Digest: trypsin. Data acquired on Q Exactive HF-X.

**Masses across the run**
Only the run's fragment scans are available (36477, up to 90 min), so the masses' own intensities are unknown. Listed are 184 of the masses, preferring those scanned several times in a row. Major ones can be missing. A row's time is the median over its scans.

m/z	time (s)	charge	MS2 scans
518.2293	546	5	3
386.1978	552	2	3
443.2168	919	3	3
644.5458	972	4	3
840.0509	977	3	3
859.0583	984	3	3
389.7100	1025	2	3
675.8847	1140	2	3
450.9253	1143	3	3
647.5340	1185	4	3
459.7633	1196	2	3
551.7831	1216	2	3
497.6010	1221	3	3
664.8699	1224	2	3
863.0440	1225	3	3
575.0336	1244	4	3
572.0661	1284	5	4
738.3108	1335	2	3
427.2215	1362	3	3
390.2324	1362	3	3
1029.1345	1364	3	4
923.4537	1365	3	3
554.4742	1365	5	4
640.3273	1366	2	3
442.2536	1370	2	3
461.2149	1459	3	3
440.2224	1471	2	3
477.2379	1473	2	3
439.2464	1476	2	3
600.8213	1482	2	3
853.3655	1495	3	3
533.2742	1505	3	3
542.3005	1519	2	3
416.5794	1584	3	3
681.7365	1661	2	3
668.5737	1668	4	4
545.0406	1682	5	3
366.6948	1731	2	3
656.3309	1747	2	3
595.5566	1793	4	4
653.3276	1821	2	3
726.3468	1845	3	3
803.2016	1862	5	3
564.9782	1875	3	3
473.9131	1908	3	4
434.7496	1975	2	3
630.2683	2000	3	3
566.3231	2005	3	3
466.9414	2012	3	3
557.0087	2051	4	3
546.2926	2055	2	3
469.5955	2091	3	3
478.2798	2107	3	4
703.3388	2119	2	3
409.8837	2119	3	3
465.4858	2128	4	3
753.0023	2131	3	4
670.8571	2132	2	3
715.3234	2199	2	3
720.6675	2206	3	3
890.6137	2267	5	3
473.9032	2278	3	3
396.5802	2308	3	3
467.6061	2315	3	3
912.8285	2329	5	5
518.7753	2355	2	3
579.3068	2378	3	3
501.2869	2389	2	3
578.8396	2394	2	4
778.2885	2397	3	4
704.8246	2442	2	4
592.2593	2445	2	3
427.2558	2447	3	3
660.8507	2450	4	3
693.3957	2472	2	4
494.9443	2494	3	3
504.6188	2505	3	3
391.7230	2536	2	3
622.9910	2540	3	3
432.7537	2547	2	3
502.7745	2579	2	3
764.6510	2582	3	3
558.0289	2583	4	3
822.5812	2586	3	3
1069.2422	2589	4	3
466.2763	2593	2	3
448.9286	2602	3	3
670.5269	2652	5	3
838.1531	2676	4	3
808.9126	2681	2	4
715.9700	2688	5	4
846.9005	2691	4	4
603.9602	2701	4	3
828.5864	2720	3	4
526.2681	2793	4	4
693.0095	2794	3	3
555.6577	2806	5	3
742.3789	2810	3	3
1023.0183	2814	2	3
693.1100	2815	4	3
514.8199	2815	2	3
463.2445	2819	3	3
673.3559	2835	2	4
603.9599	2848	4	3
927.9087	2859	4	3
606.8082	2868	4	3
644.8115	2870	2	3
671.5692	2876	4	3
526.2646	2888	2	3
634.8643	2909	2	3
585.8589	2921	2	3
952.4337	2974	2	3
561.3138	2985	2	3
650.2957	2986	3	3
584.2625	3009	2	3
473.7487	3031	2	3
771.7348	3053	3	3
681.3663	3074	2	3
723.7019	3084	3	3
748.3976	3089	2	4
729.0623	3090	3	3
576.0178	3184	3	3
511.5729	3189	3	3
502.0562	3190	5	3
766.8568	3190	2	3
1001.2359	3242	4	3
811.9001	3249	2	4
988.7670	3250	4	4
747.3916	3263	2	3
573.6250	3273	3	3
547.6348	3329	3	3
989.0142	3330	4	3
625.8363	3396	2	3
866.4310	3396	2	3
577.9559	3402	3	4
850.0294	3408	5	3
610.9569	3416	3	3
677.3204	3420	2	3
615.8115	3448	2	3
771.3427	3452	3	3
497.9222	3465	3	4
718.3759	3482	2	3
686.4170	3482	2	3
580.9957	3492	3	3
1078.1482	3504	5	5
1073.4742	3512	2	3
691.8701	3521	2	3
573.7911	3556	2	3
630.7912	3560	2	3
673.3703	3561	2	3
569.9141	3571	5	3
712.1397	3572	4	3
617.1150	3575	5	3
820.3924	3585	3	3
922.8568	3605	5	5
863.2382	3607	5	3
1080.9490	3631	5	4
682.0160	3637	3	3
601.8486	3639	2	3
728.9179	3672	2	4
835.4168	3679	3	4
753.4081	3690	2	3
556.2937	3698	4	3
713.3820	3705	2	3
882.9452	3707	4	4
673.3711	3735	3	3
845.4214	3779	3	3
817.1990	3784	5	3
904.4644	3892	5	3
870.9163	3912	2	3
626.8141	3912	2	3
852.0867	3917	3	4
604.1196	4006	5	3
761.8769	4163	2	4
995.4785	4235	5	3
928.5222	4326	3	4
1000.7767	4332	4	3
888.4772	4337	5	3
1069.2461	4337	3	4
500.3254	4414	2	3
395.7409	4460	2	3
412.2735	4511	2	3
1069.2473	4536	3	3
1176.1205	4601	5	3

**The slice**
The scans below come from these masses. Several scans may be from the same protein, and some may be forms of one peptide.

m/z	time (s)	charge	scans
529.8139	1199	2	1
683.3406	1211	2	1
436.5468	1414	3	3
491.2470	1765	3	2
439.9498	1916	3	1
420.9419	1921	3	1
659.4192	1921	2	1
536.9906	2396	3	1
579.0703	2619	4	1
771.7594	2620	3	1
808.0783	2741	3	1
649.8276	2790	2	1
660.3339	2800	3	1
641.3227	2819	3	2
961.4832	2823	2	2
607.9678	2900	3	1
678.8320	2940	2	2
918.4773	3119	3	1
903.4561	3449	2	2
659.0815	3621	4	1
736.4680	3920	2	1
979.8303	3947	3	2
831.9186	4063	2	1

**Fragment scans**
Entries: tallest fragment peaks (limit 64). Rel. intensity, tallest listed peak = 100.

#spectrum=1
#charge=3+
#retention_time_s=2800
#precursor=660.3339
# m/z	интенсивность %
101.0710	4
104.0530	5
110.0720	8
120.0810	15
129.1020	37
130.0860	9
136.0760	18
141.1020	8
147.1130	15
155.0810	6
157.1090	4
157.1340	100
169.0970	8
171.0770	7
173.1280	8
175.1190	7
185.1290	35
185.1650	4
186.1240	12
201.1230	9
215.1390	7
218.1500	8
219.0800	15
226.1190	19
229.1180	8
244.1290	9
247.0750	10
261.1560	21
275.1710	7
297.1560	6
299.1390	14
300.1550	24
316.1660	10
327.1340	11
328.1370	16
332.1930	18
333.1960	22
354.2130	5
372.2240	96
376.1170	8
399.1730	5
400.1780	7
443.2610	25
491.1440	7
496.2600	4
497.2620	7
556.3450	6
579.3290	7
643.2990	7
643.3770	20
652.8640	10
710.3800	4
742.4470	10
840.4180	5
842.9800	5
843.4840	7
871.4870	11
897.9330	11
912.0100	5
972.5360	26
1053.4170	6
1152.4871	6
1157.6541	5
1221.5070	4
Peptide: ALDMEDFK(cam)TEVSIAPGAK (probable, 90%)
Annotated peaks:
* 157.1340 = a2
* 372.2240 = y4
* 129.1020 = y1-H2O
* 185.1290 = b2
* 972.5360 = y10
* 443.2610 = y5
* 300.1550 = b3
* 643.3770 = y7
* 226.1190 = internal-APG
* 147.1130 = y1
* 219.0800 = internal-DM-CO
* 120.0810 = F immonium
* 897.9330 = y16 2+
* 871.4870 = y9
* 652.8640 = y12 2+
* 742.4470 = y8
* 247.0750 = internal-DM
* 201.1230 = y2-NH3
* 130.0860 = y1-NH3
* 169.0970 = internal-AP
* 376.1170 = internal-DME
* 141.1020 = internal-AP-CO
* 229.1180 = internal-LD
* 218.1500 = y2
* 491.1440 = internal-DMED
* 275.1710 = y3
* 579.3290 = y11 2+
* 556.3450 = y6
* 155.0810 = internal-PG
* 297.1560 = internal-APGA
* 1157.6541 = y11
* 104.0530 = M immonium
* 354.2130 = y4-H2O
* 840.4180 = y15 2+
* 710.3800 = y13 2+

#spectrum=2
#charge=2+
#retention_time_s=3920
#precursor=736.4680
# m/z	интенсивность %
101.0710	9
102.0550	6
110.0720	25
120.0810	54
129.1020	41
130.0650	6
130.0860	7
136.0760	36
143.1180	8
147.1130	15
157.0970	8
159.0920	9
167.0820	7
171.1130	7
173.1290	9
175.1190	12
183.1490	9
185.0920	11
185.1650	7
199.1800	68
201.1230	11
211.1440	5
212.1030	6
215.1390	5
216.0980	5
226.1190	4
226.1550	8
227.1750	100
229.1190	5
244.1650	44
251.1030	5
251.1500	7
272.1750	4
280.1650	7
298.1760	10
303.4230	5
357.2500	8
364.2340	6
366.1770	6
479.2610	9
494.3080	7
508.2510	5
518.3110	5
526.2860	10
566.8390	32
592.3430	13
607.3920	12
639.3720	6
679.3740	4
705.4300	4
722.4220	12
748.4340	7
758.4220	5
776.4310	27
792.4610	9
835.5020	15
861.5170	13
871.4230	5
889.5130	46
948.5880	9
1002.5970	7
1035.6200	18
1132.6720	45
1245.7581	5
Peptide: LLLPSLLDLHLPK (secure, 99%)
Annotated peaks:
* 227.1750 = b2
* 199.1800 = a2
* 1132.6720 = y10
* 244.1650 = y2
* 129.1020 = y1-H2O
* 566.8390 = y10 2+
* 110.0720 = H immonium
* 1035.6200 = y9
* 835.5020 = y7
* 147.1130 = y1
* 722.4220 = y6
* 607.3920 = y5
* 185.0920 = internal-PS
* 201.1230 = internal-SL
* 298.1760 = internal-LPS
* 526.2860 = internal-PSLLD
* 479.2610 = internal-LDLH
* 183.1490 = internal-LP-CO
* 948.5880 = y8
* 173.1290 = internal-SL-CO
* 157.0970 = internal-PS-CO
* 357.2500 = y3
* 226.1550 = y2-H2O
* 251.1500 = internal-LH
* 280.1650 = internal-LPS-H2O
* 130.0860 = y1-NH3
* 494.3080 = y4
* 167.0820 = internal-PS-H2O
* 639.3720 = internal-PSLLDL
* 364.2340 = internal-LHL
* 366.1770 = internal-DLH
* 211.1440 = internal-LP
* 229.1190 = internal-LD
* 1245.7581 = y11
* 518.3110 = y9 2+

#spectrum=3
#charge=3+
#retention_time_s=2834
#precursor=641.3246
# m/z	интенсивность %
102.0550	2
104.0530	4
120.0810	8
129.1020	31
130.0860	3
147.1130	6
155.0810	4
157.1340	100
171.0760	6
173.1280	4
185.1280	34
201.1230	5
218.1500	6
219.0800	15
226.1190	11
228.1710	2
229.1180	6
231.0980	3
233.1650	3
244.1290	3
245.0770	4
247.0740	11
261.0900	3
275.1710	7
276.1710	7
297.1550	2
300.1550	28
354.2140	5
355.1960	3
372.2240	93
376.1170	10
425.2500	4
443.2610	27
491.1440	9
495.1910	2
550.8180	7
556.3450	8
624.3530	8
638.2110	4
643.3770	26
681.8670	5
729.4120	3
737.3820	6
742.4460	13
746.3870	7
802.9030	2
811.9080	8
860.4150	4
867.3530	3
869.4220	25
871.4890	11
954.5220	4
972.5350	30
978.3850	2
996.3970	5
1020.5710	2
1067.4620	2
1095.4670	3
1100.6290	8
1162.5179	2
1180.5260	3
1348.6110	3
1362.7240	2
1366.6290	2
Relative to scan 1, this peptide measures about 57.03 Da lighter. Shared peaks include scan 1's y3, y4, y5, y6, y7, y8, y9 and y10. Shifted by that mass, divided by the ion's charge: scan 1's y11 to 1100.6290, y11 2+ to 550.8180, y12 2+ to 624.3530, y13 2+ to 681.8670, y15 2+ to 811.9080.
Peptide: ALDMEDFKTEVSIAPGAK (secure, 99%)
Annotated peaks:
* 157.1340 = a2
* 372.2240 = y4
* 185.1280 = b2
* 129.1020 = y1-H2O
* 972.5350 = y10
* 300.1550 = b3
* 443.2610 = y5
* 643.3770 = y7
* 869.4220 = y16 2+
* 219.0800 = internal-DM-CO
* 742.4460 = y8
* 871.4890 = y9
* 247.0740 = internal-DM
* 226.1190 = internal-APG
* 376.1170 = internal-DME
* 491.1440 = internal-DMED
* 811.9080 = y15 2+
* 1100.6290 = y11
* 556.3450 = y6
* 624.3530 = y12 2+
* 120.0810 = F immonium
* 276.1710 = internal-FK
* 550.8180 = y11 2+
* 746.3870 = y14 2+
* 275.1710 = y3
* 147.1130 = y1
* 218.1500 = y2
* 229.1180 = internal-LD
* 737.3820 = y14-H2O 2+
* 354.2140 = y4-H2O
* 201.1230 = y2-NH3
* 681.8670 = y13 2+
* 155.0810 = internal-PG
* 104.0530 = M immonium
* 860.4150 = y16-H2O 2+
* 245.0770 = internal-ED
* 954.5220 = y10-H2O
* 261.0900 = internal-ME
* 231.0980 = internal-TE
* 130.0860 = y1-NH3
* 1348.6110 = b12-H2O
* 355.1960 = y4-NH3
* 1180.5260 = b10
* 1366.6290 = b12
* 297.1550 = internal-APGA
* 1162.5179 = b10-H2O
* 102.0550 = E immonium
* 802.9030 = y15-H2O 2+
* 1362.7240 = y13

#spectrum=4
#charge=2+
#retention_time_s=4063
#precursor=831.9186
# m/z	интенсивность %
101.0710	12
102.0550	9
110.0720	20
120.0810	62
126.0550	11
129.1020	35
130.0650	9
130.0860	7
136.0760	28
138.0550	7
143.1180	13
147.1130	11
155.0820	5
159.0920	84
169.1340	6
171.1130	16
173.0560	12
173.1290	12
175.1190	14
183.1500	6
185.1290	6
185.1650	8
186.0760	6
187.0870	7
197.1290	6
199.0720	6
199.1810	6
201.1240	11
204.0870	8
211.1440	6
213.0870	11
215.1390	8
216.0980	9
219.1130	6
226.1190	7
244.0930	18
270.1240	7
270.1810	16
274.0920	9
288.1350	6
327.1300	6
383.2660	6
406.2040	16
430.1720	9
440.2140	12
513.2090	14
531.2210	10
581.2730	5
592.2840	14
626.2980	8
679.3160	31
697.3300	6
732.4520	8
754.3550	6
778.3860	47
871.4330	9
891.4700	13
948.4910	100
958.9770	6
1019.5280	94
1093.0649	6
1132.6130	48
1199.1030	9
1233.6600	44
Peptide: DGAWTLAGIVSWGSSR (secure, 99%)
Annotated peaks:
* 948.4910 = y9
* 1019.5280 = y10
* 159.0920 = W immonium
* 1132.6130 = y11
* 778.3860 = y7
* 1233.6600 = y12
* 679.3160 = y6
* 244.0930 = b3
* 406.2040 = y4
* 171.1130 = internal-GI
* 270.1810 = internal-GIV
* 592.2840 = y5
* 175.1190 = y1
* 513.2090 = b5-H2O
* 891.4700 = y8
* 143.1180 = internal-GI-CO
* 173.0560 = b2
* 531.2210 = b5
* 216.0980 = a3
* 430.1720 = b4
* 626.2980 = b6-H2O
* 215.1390 = internal-TL
* 270.1240 = internal-WT-H2O
* 197.1290 = internal-TL-H2O
* 754.3550 = b8-H2O
* 185.1290 = internal-LA
* 697.3300 = b7-H2O
* 288.1350 = internal-WT

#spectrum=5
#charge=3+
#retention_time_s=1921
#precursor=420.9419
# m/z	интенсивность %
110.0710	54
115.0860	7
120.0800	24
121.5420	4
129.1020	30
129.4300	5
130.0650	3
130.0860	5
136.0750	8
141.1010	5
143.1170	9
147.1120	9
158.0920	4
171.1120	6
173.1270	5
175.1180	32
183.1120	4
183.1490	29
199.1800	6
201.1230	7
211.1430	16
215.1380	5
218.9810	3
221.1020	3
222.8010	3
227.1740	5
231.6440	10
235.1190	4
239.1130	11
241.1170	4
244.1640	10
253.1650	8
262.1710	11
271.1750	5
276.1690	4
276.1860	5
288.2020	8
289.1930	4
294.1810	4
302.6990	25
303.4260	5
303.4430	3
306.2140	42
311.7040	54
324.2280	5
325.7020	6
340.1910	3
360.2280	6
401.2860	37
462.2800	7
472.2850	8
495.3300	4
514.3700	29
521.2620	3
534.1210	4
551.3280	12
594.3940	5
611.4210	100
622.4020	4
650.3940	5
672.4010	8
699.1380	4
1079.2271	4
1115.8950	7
Peptide: HTKLAVPIILR (secure, 99%)
Annotated peaks:
* 611.4210 = y5
* 110.0710 = H immonium
* 306.2140 = y5 2+
* 401.2860 = y3
* 175.1180 = y1
* 183.1490 = internal-PI-CO
* 514.3700 = y4
* 211.1430 = internal-PI
* 551.3280 = b5
* 239.1130 = b2
* 231.6440 = b4-H2O 2+
* 143.1170 = internal-AV-CO
* 288.2020 = y2
* 462.2800 = b4-H2O
* 325.7020 = b6 2+
* 199.1800 = internal-II-CO
* 171.1120 = internal-AV
* 271.1750 = y2-NH3
* 324.2280 = internal-PII
* 227.1740 = internal-II
* 594.3940 = y5-NH3
* 650.3940 = b6
* 622.4020 = a6
* 158.0920 = y1-NH3
* 276.1690 = b5 2+
* 221.1020 = b2-H2O

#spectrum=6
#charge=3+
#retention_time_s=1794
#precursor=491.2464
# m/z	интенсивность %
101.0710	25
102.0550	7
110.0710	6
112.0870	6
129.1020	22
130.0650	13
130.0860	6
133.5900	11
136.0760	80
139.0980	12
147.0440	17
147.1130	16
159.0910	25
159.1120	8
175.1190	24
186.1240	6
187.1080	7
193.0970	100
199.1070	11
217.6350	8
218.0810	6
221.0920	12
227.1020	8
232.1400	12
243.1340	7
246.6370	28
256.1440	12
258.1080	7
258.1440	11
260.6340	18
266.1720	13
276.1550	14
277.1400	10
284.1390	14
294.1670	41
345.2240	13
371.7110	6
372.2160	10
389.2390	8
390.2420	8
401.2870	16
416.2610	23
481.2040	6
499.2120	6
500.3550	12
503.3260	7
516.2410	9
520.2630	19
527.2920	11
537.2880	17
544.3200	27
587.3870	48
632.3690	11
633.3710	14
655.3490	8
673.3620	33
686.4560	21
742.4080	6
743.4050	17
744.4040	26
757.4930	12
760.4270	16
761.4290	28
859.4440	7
Peptide: GKDSQPWEQALGR (secure, 99%)
Annotated peaks:
* 673.3620 = y6
* 544.3200 = y5
* 101.0710 = Q immonium
* 159.0910 = W immonium
* 175.1190 = y1
* 416.2610 = y4
* 345.2240 = y3
* 232.1400 = y2
* 527.2920 = y5-NH3
* 516.2410 = b5
* 655.3490 = y6-H2O
* 859.4440 = y7
* 102.0550 = E immonium
* 186.1240 = b2
* 112.0870 = R-NH3 immonium
* 499.2120 = b5-NH3

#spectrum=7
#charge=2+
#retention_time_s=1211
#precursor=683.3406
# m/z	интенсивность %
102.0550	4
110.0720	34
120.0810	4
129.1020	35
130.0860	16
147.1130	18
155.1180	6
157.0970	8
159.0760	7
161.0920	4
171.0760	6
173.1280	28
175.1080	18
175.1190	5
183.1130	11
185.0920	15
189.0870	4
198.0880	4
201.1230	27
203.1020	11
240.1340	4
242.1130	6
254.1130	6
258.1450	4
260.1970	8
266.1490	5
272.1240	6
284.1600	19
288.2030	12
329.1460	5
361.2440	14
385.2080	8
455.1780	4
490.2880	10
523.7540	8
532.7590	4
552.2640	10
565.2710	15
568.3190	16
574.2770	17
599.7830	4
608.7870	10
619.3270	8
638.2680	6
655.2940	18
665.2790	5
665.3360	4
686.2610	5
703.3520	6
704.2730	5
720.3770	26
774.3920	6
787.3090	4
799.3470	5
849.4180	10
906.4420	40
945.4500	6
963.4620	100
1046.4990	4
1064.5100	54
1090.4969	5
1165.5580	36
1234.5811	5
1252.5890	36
Peptide: ISTTGGETEETLK (secure, 99%)
Annotated peaks:
* 963.4620 = y9
* 1064.5100 = y10
* 906.4420 = y8
* 1165.5580 = y11
* 1252.5890 = y12
* 129.1020 = y1-H2O
* 173.1280 = a2
* 201.1230 = b2
* 720.3770 = y6
* 284.1600 = b3-H2O
* 147.1130 = y1
* 175.1080 = internal-TT-CO
* 574.2770 = y11-H2O 2+
* 130.0860 = y1-NH3
* 185.0920 = internal-TT-H2O
* 361.2440 = y3
* 183.1130 = b2-H2O
* 203.1020 = internal-TT
* 490.2880 = y4
* 849.4180 = y7
* 385.2080 = b4-H2O
* 619.3270 = y5
* 523.7540 = y10-H2O 2+
* 260.1970 = y2
* 159.0760 = internal-TG
* 171.0760 = internal-ST-H2O
* 945.4500 = y9-H2O
* 703.3520 = y6-NH3
* 1234.5811 = y12-H2O
* 1046.4990 = y10-H2O
* 102.0550 = E immonium
* 189.0870 = internal-ST
* 532.7590 = y10 2+
* 161.0920 = internal-ST-CO

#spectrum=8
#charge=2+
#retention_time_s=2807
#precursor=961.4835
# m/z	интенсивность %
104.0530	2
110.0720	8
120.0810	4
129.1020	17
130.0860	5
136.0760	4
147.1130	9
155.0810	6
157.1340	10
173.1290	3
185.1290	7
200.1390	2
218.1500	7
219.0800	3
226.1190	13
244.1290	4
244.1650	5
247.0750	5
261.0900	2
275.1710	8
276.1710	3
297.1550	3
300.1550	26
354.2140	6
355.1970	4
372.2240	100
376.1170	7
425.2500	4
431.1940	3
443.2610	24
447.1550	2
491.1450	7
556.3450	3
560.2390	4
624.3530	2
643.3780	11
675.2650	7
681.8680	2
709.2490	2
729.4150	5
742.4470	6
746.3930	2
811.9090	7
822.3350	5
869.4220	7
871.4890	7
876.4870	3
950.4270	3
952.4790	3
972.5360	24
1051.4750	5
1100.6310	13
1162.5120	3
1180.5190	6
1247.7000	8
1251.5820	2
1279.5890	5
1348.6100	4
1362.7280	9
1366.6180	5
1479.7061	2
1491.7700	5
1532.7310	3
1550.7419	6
The same neutral mass as scan 3, at another charge and at about the same time. Shared peaks include that scan's y10, y11, y12 2+, y13, y13 2+, y14 2+, y15 2+ and y16 2+.
Peptide: ALDMEDFKTEVSIAPGAK (secure, 99%)
Annotated peaks:
* 372.2240 = y4
* 300.1550 = b3
* 443.2610 = y5
* 972.5360 = y10
* 129.1020 = y1-H2O
* 226.1190 = internal-APG
* 1100.6310 = y11
* 643.3780 = y7
* 157.1340 = a2
* 1362.7280 = y13
* 147.1130 = y1
* 1247.7000 = y12
* 275.1710 = y3
* 811.9090 = y15 2+
* 218.1500 = y2
* 185.1290 = b2
* 675.2650 = b6
* 376.1170 = internal-DME
* 869.4220 = y16 2+
* 871.4890 = y9
* 491.1450 = internal-DMED
* 1550.7419 = b14
* 1180.5190 = b10
* 354.2140 = y4-H2O
* 742.4470 = y8
* 155.0810 = internal-PG
* 822.3350 = b7
* 1366.6180 = b12
* 130.0860 = y1-NH3
* 1279.5890 = b11
* 247.0750 = internal-DM
* 1051.4750 = b9
* 1491.7700 = y14
* 1348.6100 = b12-H2O
* 120.0810 = F immonium
* 355.1970 = y4-NH3
* 560.2390 = b5
* 556.3450 = y6
* 952.4790 = parent-H2O 2+
* 219.0800 = internal-DM-CO
* 950.4270 = b8
* 276.1710 = internal-FK
* 431.1940 = b4
* 297.1550 = internal-APGA
* 1162.5120 = b10-H2O
* 1532.7310 = b14-H2O
* 624.3530 = y12 2+
* 261.0900 = internal-ME
* 104.0530 = M immonium
* 746.3930 = y14 2+
* 200.1390 = y2-H2O
* 1479.7061 = b13
* 681.8680 = y13 2+

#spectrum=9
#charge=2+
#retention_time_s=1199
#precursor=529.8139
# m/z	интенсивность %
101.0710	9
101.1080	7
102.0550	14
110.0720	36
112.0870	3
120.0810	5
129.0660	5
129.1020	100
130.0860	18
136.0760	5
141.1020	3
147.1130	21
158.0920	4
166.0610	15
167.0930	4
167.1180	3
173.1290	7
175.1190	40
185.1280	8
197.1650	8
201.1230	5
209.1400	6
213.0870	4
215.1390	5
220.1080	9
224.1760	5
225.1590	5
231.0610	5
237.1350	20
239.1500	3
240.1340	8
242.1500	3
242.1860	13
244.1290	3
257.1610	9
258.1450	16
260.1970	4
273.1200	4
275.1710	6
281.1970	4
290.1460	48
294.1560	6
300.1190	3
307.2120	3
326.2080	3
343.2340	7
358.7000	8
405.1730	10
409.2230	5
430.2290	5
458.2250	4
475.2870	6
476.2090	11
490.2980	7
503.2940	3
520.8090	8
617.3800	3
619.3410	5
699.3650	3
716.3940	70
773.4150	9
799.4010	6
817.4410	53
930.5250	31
Peptide: KLTPETLTR (secure, 99%)
Annotated peaks:
* 716.3940 = y6
* 817.4410 = y7
* 175.1190 = y1
* 930.5250 = y8
* 102.0550 = E immonium
* 242.1860 = b2
* 520.8090 = parent-H2O 2+
* 358.7000 = y6 2+
* 490.2980 = y4
* 101.1080 = a1
* 343.2340 = b3
* 619.3410 = y5
* 224.1760 = b2-H2O
* 409.2230 = y7 2+
* 225.1590 = b2-NH3
* 158.0920 = y1-NH3
* 326.2080 = b3-NH3
* 112.0870 = R-NH3 immonium
* 699.3650 = y6-NH3

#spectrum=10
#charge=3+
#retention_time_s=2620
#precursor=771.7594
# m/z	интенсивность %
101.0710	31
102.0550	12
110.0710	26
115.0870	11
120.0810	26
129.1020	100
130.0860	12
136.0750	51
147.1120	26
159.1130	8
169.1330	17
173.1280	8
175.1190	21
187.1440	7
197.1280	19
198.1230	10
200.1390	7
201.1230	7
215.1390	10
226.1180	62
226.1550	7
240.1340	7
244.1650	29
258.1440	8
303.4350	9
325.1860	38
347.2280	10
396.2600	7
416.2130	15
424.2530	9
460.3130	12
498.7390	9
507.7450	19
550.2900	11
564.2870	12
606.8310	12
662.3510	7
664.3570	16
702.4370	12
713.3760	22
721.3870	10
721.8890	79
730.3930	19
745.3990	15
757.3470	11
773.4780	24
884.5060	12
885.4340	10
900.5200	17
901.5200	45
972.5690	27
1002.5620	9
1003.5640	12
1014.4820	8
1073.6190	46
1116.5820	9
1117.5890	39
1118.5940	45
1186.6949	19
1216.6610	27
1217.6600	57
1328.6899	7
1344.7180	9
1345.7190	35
Peptide: KNAQGEEKEILTAQALELSLK (secure, 99%)
Annotated peaks:
* 129.1020 = y1-H2O
* 226.1180 = b2-NH3
* 1073.6190 = y10
* 101.0710 = Q immonium
* 972.5690 = y9
* 147.1120 = y1
* 773.4780 = y7
* 1186.6949 = y11
* 507.7450 = b9 2+
* 102.0550 = E immonium
* 130.0860 = y1-NH3
* 564.2870 = b10 2+
* 884.5060 = y8-NH3
* 702.4370 = y6
* 460.3130 = y4
* 757.3470 = b7
* 885.4340 = b8
* 347.2280 = y3
* 498.7390 = b9-H2O 2+
* 1014.4820 = b9
* 662.3510 = b12-H2O 2+

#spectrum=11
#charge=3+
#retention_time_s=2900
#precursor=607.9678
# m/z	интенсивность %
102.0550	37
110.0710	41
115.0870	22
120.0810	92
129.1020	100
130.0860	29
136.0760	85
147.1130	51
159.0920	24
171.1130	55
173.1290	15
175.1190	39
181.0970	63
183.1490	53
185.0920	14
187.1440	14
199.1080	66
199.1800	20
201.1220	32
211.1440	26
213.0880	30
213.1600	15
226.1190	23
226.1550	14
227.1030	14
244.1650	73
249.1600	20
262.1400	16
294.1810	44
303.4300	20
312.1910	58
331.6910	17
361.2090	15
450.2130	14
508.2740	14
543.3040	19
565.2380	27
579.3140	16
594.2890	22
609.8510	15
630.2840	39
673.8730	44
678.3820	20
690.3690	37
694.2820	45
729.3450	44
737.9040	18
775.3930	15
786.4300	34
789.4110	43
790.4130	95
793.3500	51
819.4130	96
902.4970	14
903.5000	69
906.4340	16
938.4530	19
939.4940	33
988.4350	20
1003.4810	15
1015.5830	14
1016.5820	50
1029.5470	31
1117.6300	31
Peptide: LRSWFEPLVEDM(ox)QR (secure, 99%)
Annotated peaks:
* 819.4130 = b6
* 120.0810 = F immonium
* 793.3500 = y6
* 694.2820 = y5
* 175.1190 = y1
* 630.2840 = y5-CH4SO
* 690.3690 = b5
* 102.0550 = E immonium
* 939.4940 = y8-CH4SO
* 1029.5470 = b8
* 565.2380 = y4
* 159.0920 = W immonium
* 543.3040 = b4
* 906.4340 = y7
* 1003.4810 = y8
* 450.2130 = y3

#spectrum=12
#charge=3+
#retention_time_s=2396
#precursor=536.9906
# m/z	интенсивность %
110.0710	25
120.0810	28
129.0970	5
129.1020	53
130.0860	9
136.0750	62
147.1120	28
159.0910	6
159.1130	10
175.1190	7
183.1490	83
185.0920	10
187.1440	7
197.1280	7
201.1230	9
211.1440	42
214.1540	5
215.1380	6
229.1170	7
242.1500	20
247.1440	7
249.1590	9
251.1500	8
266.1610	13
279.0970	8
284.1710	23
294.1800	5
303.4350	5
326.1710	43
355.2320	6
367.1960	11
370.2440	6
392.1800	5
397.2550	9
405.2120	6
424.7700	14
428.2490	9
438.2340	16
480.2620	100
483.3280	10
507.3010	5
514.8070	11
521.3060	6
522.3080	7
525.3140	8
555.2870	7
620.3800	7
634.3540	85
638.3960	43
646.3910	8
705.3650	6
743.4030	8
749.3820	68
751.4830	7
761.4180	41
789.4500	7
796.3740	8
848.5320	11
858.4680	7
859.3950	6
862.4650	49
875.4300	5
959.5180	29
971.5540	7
Peptide: KIQLYDPILQIHK (probable, 90%)
Annotated peaks:
* 136.0750 = Y immonium
* 129.1020 = y1-H2O
* 638.3960 = y5
* 326.1710 = internal-DPI
* 761.4180 = b6
* 147.1120 = y1
* 110.0710 = H immonium
* 284.1710 = y2
* 424.7700 = y7 2+
* 266.1610 = y2-H2O
* 848.5320 = y7
* 483.3280 = b4
* 397.2550 = y3
* 130.0860 = y1-NH3
* 525.3140 = y4
* 646.3910 = b5
* 743.4030 = b6-H2O
* 751.4830 = y6
* 971.5540 = b8
* 858.4680 = b7
* 405.2120 = internal-QLY
* 355.2320 = internal-IQL
* 370.2440 = b3
* 392.1800 = internal-LYD
* 507.3010 = y4-H2O

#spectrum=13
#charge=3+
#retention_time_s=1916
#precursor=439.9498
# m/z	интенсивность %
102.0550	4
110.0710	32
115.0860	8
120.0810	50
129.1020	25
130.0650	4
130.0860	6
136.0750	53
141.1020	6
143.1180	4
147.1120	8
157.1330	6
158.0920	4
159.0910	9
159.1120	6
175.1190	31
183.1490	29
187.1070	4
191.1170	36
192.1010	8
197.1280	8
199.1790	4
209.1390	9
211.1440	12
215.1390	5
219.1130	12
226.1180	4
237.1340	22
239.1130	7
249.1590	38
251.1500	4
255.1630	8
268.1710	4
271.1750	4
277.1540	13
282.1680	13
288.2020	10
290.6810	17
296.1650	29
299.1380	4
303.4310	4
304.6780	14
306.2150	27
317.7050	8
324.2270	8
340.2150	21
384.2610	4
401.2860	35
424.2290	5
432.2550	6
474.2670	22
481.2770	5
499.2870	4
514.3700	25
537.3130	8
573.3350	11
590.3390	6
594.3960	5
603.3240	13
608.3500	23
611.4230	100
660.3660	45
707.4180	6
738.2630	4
Compared with scan 5, the neutral mass is about 57.02 Da heavier. Recurring here: that scan's b2, y1, y2, y3, y4, y5 and y5 2+. Shifted by that mass, divided by the ion's charge: that scan's b5 to 608.3500, b5 2+ to 304.6780, b6 to 707.4180.
Peptide: HTK(cam)LAVPIILR (favoured, 75%)
Annotated peaks:
* 611.4230 = y5
* 401.2860 = y3
* 110.0710 = H immonium
* 175.1190 = y1
* 296.1650 = b5-NH3 2+
* 306.2150 = y5 2+
* 514.3700 = y4
* 608.3500 = b5
* 304.6780 = b5 2+
* 288.2020 = y2
* 537.3130 = b4
* 324.2270 = internal-PII
* 239.1130 = b2
* 707.4180 = b6
* 590.3390 = b5-H2O
* 594.3960 = y5-NH3
* 424.2290 = b3
* 384.2610 = y3-NH3
* 271.1750 = y2-NH3
* 158.0920 = y1-NH3

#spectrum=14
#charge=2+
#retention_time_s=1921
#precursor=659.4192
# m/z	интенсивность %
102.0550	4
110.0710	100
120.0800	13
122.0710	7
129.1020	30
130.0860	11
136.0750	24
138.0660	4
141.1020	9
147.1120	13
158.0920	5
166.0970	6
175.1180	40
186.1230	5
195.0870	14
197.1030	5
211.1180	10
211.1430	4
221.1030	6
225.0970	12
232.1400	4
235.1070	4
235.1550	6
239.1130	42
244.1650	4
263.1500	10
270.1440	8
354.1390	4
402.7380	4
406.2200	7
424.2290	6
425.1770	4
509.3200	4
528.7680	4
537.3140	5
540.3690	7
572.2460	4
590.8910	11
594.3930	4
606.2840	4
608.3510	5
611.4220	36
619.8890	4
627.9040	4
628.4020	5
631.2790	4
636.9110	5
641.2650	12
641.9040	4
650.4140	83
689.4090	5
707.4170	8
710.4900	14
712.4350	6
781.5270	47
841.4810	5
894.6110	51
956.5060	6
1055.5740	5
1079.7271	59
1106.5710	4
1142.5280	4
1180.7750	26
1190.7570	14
Against scan 5, this peptide measures about 57.02 Da heavier. The peaks in common include scan 5's b2, y1 and y5. Moved by the same mass: scan 5's b5 to 608.3510, b6 to 707.4170.
Peptide: HTK(cam)LAVPIILR (probable, 90%)
Annotated peaks:
* 110.0710 = H immonium
* 650.4140 = parent-H2O 2+
* 1079.7271 = y9
* 894.6110 = y8
* 781.5270 = y7
* 239.1130 = b2
* 175.1180 = y1
* 611.4220 = y5
* 1180.7750 = y10
* 710.4900 = y6
* 590.8910 = y10 2+
* 211.1180 = a2
* 707.4170 = b6
* 540.3690 = y9 2+
* 406.2200 = b3-H2O
* 424.2290 = b3
* 221.1030 = b2-H2O
* 689.4090 = b6-H2O
* 608.3510 = b5
* 158.0920 = y1-NH3
* 537.3140 = b4
* 211.1430 = internal-PI
* 594.3930 = y5-NH3
* 402.7380 = b7 2+
* 509.3200 = a4

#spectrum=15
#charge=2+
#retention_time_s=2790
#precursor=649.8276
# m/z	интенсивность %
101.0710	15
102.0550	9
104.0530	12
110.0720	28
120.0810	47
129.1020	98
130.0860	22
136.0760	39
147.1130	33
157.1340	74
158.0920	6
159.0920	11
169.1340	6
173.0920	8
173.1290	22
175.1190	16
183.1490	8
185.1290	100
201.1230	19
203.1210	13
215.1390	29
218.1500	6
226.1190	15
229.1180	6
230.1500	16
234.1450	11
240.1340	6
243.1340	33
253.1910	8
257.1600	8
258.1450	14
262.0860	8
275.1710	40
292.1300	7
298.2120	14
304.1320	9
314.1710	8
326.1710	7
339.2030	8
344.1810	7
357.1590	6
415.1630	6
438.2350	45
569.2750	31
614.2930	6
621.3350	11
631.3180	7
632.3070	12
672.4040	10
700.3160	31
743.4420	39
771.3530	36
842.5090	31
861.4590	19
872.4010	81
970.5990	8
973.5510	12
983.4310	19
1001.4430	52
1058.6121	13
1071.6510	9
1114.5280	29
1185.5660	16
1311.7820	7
Peptide: LALETAMMYGAK (secure, 99%)
Annotated peaks:
* 185.1290 = b2
* 129.1020 = y1-H2O
* 872.4010 = y8
* 157.1340 = a2
* 1001.4430 = y9
* 438.2350 = y4
* 275.1710 = y3
* 136.0760 = Y immonium
* 771.3530 = y7
* 243.1340 = internal-LE
* 147.1130 = y1
* 700.3160 = y6
* 569.2750 = y5
* 215.1390 = internal-LE-CO
* 1114.5280 = y10
* 130.0860 = y1-NH3
* 201.1230 = y2-NH3
* 983.4310 = y9-H2O
* 1185.5660 = y11
* 258.1450 = y3-NH3
* 298.2120 = b3
* 104.0530 = M immonium
* 304.1320 = internal-TAM
* 102.0550 = E immonium
* 257.1600 = y3-H2O
* 314.1710 = internal-ALE
* 173.0920 = internal-TA
* 292.1300 = internal-YGA
* 326.1710 = internal-LET-H2O
* 344.1810 = internal-LET
* 218.1500 = y2

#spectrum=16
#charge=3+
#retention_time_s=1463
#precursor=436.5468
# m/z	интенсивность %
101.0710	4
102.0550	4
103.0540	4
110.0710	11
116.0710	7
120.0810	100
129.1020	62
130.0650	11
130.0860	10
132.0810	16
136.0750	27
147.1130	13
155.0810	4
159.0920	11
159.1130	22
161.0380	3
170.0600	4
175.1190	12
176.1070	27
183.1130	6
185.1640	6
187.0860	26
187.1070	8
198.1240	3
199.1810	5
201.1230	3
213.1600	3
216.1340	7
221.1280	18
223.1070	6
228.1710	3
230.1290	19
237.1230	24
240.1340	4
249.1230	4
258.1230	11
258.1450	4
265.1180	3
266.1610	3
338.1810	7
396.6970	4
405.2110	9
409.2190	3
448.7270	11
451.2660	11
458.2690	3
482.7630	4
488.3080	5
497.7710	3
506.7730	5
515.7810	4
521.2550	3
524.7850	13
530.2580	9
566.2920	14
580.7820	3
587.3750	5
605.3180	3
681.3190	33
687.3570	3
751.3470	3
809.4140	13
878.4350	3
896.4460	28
Peptide: FTYSKDDIYR (secure, 99%)
Annotated peaks:
* 120.0810 = F immonium
* 681.3190 = y5
* 896.4460 = y7
* 136.0750 = Y immonium
* 237.1230 = internal-TY-CO
* 221.1280 = a2
* 566.2920 = y4
* 809.4140 = y6
* 175.1190 = y1
* 451.2660 = y3
* 448.7270 = y7 2+
* 530.2580 = y8 2+
* 405.2110 = y6 2+
* 216.1340 = internal-SK
* 338.1810 = y2
* 249.1230 = b2
* 396.6970 = y6-NH3 2+
* 580.7820 = y9 2+
* 265.1180 = internal-TY
* 521.2550 = y8-H2O 2+
* 198.1240 = internal-SK-H2O
* 878.4350 = y7-H2O

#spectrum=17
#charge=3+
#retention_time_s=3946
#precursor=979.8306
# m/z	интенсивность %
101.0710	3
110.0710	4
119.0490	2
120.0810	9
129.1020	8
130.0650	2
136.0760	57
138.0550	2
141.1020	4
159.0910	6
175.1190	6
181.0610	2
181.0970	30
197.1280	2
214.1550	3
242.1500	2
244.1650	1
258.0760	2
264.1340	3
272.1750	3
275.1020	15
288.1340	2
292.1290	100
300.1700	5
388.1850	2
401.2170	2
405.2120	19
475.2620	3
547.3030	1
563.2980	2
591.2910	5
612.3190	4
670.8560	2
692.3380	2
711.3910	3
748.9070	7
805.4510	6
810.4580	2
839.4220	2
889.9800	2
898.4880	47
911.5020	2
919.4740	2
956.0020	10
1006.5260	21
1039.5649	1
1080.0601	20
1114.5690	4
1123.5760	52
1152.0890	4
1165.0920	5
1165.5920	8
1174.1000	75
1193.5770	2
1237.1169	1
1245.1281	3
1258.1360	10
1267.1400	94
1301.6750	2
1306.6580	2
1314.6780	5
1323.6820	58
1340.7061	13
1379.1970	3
Peptide: YQIWTSFTDWLRPGFQTVVHSVNR (secure, 99%)
Annotated peaks:
* 292.1290 = b2
* 1267.1400 = y21 2+
* 1174.1000 = y20 2+
* 1323.6820 = y22 2+
* 136.0760 = Y immonium
* 1123.5760 = y19 2+
* 898.4880 = y15 2+
* 1006.5260 = y17 2+
* 1080.0601 = y18 2+
* 405.2120 = b3
* 275.1020 = b2-NH3
* 1340.7061 = y12
* 1258.1360 = y21-H2O 2+
* 956.0020 = y16 2+
* 120.0810 = F immonium
* 1165.5920 = y20-NH3 2+
* 748.9070 = y13 2+
* 175.1190 = y1
* 805.4510 = y14 2+
* 159.0910 = W immonium
* 1165.0920 = y20-H2O 2+
* 300.1700 = internal-IW
* 1314.6780 = y22-H2O 2+
* 591.2910 = b4
* 612.3190 = y5
* 1114.5690 = y19-H2O 2+
* 110.0710 = H immonium
* 264.1340 = a2
* 272.1750 = internal-IW-CO
* 711.3910 = y6
* 1379.1970 = y23-NH3 2+
* 101.0710 = Q immonium
* 214.1550 = internal-QI-CO
* 475.2620 = y4
* 810.4580 = y7
* 563.2980 = a4
* 670.8560 = y12 2+
* 692.3380 = b5
* 242.1500 = internal-QI
* 889.9800 = y15-NH3 2+
* 388.1850 = b3-NH3
* 401.2170 = internal-IWT
* 288.1340 = internal-WT
* 911.5020 = y8
* 1039.5649 = y9

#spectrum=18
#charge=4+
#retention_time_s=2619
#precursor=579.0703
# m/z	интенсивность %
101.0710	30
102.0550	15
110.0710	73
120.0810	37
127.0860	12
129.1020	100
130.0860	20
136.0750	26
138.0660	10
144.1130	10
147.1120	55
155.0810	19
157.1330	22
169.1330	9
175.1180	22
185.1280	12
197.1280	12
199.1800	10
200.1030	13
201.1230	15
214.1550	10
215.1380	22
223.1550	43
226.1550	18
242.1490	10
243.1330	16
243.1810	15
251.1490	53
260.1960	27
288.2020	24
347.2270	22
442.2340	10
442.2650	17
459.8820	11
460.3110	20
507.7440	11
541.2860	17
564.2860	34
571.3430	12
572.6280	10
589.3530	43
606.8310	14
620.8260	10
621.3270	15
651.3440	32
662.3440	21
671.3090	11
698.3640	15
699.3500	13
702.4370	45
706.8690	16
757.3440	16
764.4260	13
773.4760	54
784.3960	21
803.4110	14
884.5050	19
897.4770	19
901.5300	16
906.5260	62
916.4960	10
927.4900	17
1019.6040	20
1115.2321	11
The same neutral mass as scan 10, in a different charge state and at about the same time. Recurring here: scan 10's b7, b9 2+, b10 2+, y1, y3, y4, y6 and y7.
Peptide: KNAQGEEKEILTAQALELSLK (secure, 99%)
Annotated peaks:
* 129.1020 = y1-H2O
* 147.1120 = y1
* 773.4760 = y7
* 702.4370 = y6
* 589.3530 = y5
* 564.2860 = b10 2+
* 101.0710 = Q immonium
* 260.1960 = y2
* 347.2270 = y3
* 662.3440 = b12-H2O 2+
* 460.3110 = y4
* 130.0860 = y1-NH3
* 884.5050 = y8-NH3
* 442.2650 = y8-H2O 2+
* 706.8690 = b13 2+
* 757.3440 = b7
* 901.5300 = y8
* 102.0550 = E immonium
* 621.3270 = b11 2+ iso1
* 571.3430 = y5-H2O
* 507.7440 = b9 2+
* 442.2340 = b4
* 620.8260 = b11 2+

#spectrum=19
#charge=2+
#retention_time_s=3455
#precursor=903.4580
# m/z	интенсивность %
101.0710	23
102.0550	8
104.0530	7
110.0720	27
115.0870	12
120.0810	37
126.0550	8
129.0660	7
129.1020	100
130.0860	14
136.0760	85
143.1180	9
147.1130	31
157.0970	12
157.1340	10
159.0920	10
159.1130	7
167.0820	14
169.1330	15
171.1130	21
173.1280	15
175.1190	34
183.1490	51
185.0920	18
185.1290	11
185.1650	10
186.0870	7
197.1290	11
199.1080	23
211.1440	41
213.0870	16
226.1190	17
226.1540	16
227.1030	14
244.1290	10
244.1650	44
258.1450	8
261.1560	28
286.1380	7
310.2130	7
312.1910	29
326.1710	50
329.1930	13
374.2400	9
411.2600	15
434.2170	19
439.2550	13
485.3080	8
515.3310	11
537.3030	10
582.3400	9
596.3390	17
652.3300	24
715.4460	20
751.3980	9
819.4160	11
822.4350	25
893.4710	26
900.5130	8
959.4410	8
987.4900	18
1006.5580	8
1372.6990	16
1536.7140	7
Relative to scan 11, the neutral mass is about 15.98 Da lighter. Recurring here: that scan's b6 and y1. Shifted by that mass: that scan's y8 to 987.4900.
Peptide: LRSWFEPLVEDMQR (probable, 90%)
Annotated peaks:
* 120.0810 = F immonium
* 175.1190 = y1
* 101.0710 = Q immonium
* 434.2170 = y3
* 987.4900 = y8
* 1372.6990 = b11
* 819.4160 = b6
* 159.0920 = W immonium
* 102.0550 = E immonium
* 1536.7140 = y12
* 104.0530 = M immonium

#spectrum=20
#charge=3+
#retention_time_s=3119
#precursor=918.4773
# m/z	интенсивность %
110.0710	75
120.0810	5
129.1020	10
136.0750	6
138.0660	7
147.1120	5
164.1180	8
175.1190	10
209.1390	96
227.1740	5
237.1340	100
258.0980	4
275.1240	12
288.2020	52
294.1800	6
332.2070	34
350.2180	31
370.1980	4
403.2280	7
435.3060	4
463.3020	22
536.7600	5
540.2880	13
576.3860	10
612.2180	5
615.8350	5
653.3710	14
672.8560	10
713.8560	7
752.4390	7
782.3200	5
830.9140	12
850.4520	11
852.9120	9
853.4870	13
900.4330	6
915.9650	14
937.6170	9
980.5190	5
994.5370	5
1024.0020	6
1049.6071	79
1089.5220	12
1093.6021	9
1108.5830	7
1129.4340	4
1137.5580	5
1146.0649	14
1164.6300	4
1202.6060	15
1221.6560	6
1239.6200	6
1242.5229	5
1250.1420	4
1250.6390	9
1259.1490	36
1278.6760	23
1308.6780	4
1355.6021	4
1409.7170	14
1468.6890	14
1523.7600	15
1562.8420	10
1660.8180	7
Peptide: HVIIIMTDGLHNMGGDPVTVIHDIR (secure, 99%)
Annotated peaks:
* 237.1340 = b2
* 209.1390 = a2
* 1049.6071 = y9
* 110.0710 = H immonium
* 288.2020 = y2
* 1259.1490 = y23 2+
* 332.2070 = b3-H2O
* 350.2180 = b3
* 1278.6760 = y12
* 463.3020 = b4
* 1202.6060 = y22 2+
* 1523.7600 = y14
* 915.9650 = y17 2+
* 1409.7170 = y13
* 1146.0649 = y21 2+
* 653.3710 = y5
* 540.2880 = y4
* 853.4870 = y7
* 830.9140 = y15 2+
* 1089.5220 = y20 2+
* 576.3860 = b5
* 175.1190 = y1
* 672.8560 = b12 2+
* 1093.6021 = b10
* 1250.6390 = y23-NH3 2+
* 852.9120 = b16 2+
* 1660.8180 = y15
* 752.4390 = y6
* 403.2280 = y3
* 1024.0020 = y19 2+
* 1221.6560 = y11
* 615.8350 = b11 2+
* 980.5190 = b9
* 1137.5580 = y21-NH3 2+
* 227.1740 = internal-II
* 1308.6780 = y24 2+
* 435.3060 = a4
* 1164.6300 = y10
* 1250.1420 = y23-H2O 2+

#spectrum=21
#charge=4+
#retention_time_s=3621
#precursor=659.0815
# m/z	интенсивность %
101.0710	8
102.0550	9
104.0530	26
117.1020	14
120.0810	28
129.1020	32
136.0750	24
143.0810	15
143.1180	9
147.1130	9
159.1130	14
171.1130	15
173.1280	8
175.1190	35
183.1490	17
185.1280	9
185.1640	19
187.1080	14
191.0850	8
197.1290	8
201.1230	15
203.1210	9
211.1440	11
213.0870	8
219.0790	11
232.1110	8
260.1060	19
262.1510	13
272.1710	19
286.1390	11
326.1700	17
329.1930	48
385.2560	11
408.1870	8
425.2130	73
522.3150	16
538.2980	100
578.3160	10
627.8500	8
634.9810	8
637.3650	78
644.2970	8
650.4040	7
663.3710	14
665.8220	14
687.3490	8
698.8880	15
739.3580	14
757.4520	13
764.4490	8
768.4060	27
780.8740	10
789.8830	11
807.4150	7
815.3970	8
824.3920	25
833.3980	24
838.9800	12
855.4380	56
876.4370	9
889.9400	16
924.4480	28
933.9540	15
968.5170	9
Peptide: VC(cam)KDLASLGRDDFTSLSMVLYSR (secure, 99%)
Annotated peaks:
* 538.2980 = y4
* 637.3650 = y5
* 425.2130 = y3
* 855.4380 = y7
* 175.1190 = y1
* 924.4480 = b17-H2O 2+
* 120.0810 = F immonium
* 768.4060 = y6
* 104.0530 = M immonium
* 824.3920 = b15-H2O 2+
* 136.0750 = Y immonium
* 833.3980 = b15 2+
* 260.1060 = b2
* 889.9400 = b16 2+
* 171.1130 = internal-LG
* 201.1230 = internal-SL
* 665.8220 = b12 2+
* 739.3580 = b13 2+
* 262.1510 = y2
* 219.0790 = internal-SM
* 789.8830 = b14 2+
* 780.8740 = b14-H2O 2+
* 968.5170 = y8
* 143.1180 = internal-LG-CO
* 185.1280 = internal-LA
* 191.0850 = internal-SM-CO
* 173.1280 = internal-SL-CO
* 408.1870 = y3-NH3
* 232.1110 = a2
* 687.3490 = b6

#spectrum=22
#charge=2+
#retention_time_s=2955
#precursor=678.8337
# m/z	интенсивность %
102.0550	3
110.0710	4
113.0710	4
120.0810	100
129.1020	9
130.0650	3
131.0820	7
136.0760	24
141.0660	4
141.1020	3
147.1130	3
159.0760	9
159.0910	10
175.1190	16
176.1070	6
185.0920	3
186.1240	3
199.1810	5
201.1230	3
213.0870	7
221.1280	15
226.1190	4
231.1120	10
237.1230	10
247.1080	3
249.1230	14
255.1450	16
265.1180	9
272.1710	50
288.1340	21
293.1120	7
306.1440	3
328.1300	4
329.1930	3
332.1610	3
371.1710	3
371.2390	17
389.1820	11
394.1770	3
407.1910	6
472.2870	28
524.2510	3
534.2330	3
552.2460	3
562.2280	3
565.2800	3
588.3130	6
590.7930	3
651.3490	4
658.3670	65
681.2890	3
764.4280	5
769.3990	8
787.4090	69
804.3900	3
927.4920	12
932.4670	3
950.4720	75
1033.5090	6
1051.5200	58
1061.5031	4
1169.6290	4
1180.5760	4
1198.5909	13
Peptide: GTFTYEWTVPR (secure, 99%)
Annotated peaks:
* 120.0810 = F immonium
* 950.4720 = y7
* 787.4090 = y6
* 658.3670 = y5
* 1051.5200 = y8
* 272.1710 = y2
* 472.2870 = y4
* 136.0760 = Y immonium
* 288.1340 = b3-H2O
* 371.2390 = y3
* 175.1190 = y1
* 255.1450 = y2-NH3
* 221.1280 = internal-TF-CO
* 249.1230 = internal-TF
* 1198.5909 = y9
* 389.1820 = b4-H2O
* 159.0910 = W immonium
* 237.1230 = internal-TY-CO
* 231.1120 = internal-TF-H2O
* 159.0760 = b2
* 265.1180 = internal-TY
* 769.3990 = y6-H2O
* 131.0820 = a2
* 293.1120 = internal-YE
* 407.1910 = b4
* 1033.5090 = y8-H2O
* 141.0660 = b2-H2O
* 1180.5760 = y9-H2O
* 681.2890 = b6-H2O
* 201.1230 = internal-TV
* 102.0550 = E immonium
* 306.1440 = b3
* 247.1080 = internal-TY-H2O
* 590.7930 = y9-H2O 2+
* 552.2460 = b5-H2O
* 932.4670 = y7-H2O

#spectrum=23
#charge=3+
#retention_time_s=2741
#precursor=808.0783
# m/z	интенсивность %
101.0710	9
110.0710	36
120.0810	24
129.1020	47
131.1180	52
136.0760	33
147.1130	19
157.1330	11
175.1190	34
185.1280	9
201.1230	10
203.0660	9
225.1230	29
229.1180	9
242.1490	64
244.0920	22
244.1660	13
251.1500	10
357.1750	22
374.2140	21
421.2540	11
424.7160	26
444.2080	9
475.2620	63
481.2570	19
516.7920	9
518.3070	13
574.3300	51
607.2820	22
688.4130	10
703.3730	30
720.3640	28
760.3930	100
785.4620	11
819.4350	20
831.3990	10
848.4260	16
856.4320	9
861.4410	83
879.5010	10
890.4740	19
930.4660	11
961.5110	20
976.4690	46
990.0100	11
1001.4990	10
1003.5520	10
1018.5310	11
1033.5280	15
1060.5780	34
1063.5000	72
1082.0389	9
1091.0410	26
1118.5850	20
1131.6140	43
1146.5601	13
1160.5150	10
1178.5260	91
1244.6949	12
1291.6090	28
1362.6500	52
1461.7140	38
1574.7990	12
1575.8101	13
Peptide: IQDSPVAHLVAIDSDTGEVTAQR (secure, 99%)
Annotated peaks:
* 760.3930 = y7
* 1178.5260 = y11
* 861.4410 = y8
* 1063.5000 = y10
* 242.1490 = b2
* 475.2620 = y4
* 1362.6500 = y13
* 574.3300 = y5
* 976.4690 = y9
* 1131.6140 = b11
* 1461.7140 = y14
* 110.0710 = H immonium
* 1060.5780 = b10
* 175.1190 = y1
* 703.3730 = y6
* 225.1230 = b2-NH3
* 1291.6090 = y12
* 424.7160 = b8 2+
* 1091.0410 = y21 2+
* 244.0920 = internal-QD
* 357.1750 = b3
* 374.2140 = y3
* 961.5110 = b9
* 481.2570 = b9 2+
* 848.4260 = b8
* 1033.5280 = y20 2+
* 518.3070 = internal-PVAHL
* 1575.8101 = y15 iso1
* 1146.5601 = y22-NH3 2+
* 1244.6949 = b12
* 1574.7990 = y15
* 421.2540 = internal-VAHL
* 157.1330 = internal-AI-CO
* 990.0100 = y19 2+
* 251.1500 = internal-HL
* 1160.5150 = y11-H2O
* 831.3990 = b8-NH3
* 201.1230 = internal-VT
* 1082.0389 = y21-H2O 2+
* 229.1180 = internal-ID
* 856.4320 = y16 2+
* 444.2080 = b4
* 203.0660 = internal-DS
* 101.0710 = Q immonium
* 185.1280 = internal-AI

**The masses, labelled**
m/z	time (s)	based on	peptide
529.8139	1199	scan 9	KLTPETLTR
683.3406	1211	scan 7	ISTTGGETEETLK
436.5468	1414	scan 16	FTYSKDDIYR
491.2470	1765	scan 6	GKDSQPWEQALGR
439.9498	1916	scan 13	HTK(cam)LAVPIILR (uncertain)
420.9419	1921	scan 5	HTKLAVPIILR
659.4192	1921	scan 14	HTK(cam)LAVPIILR
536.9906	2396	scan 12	KIQLYDPILQIHK
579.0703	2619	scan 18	KNAQGEEKEILTAQALELSLK
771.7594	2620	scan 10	KNAQGEEKEILTAQALELSLK
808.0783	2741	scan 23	IQDSPVAHLVAIDSDTGEVTAQR
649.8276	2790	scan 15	LALETAMMYGAK
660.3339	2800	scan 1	ALDMEDFK(cam)TEVSIAPGAK
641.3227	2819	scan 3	ALDMEDFKTEVSIAPGAK
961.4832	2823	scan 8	ALDMEDFKTEVSIAPGAK
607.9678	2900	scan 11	LRSWFEPLVEDM(ox)QR
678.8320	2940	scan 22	GTFTYEWTVPR
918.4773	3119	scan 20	HVIIIMTDGLHNMGGDPVTVIHDIR
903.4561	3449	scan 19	LRSWFEPLVEDMQR
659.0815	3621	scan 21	VC(cam)KDLASLGRDDFTSLSMVLYSR
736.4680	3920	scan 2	LLLPSLLDLHLPK
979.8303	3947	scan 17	YQIWTSFTDWLRPGFQTVVHSVNR
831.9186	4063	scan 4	DGAWTLAGIVSWGSSR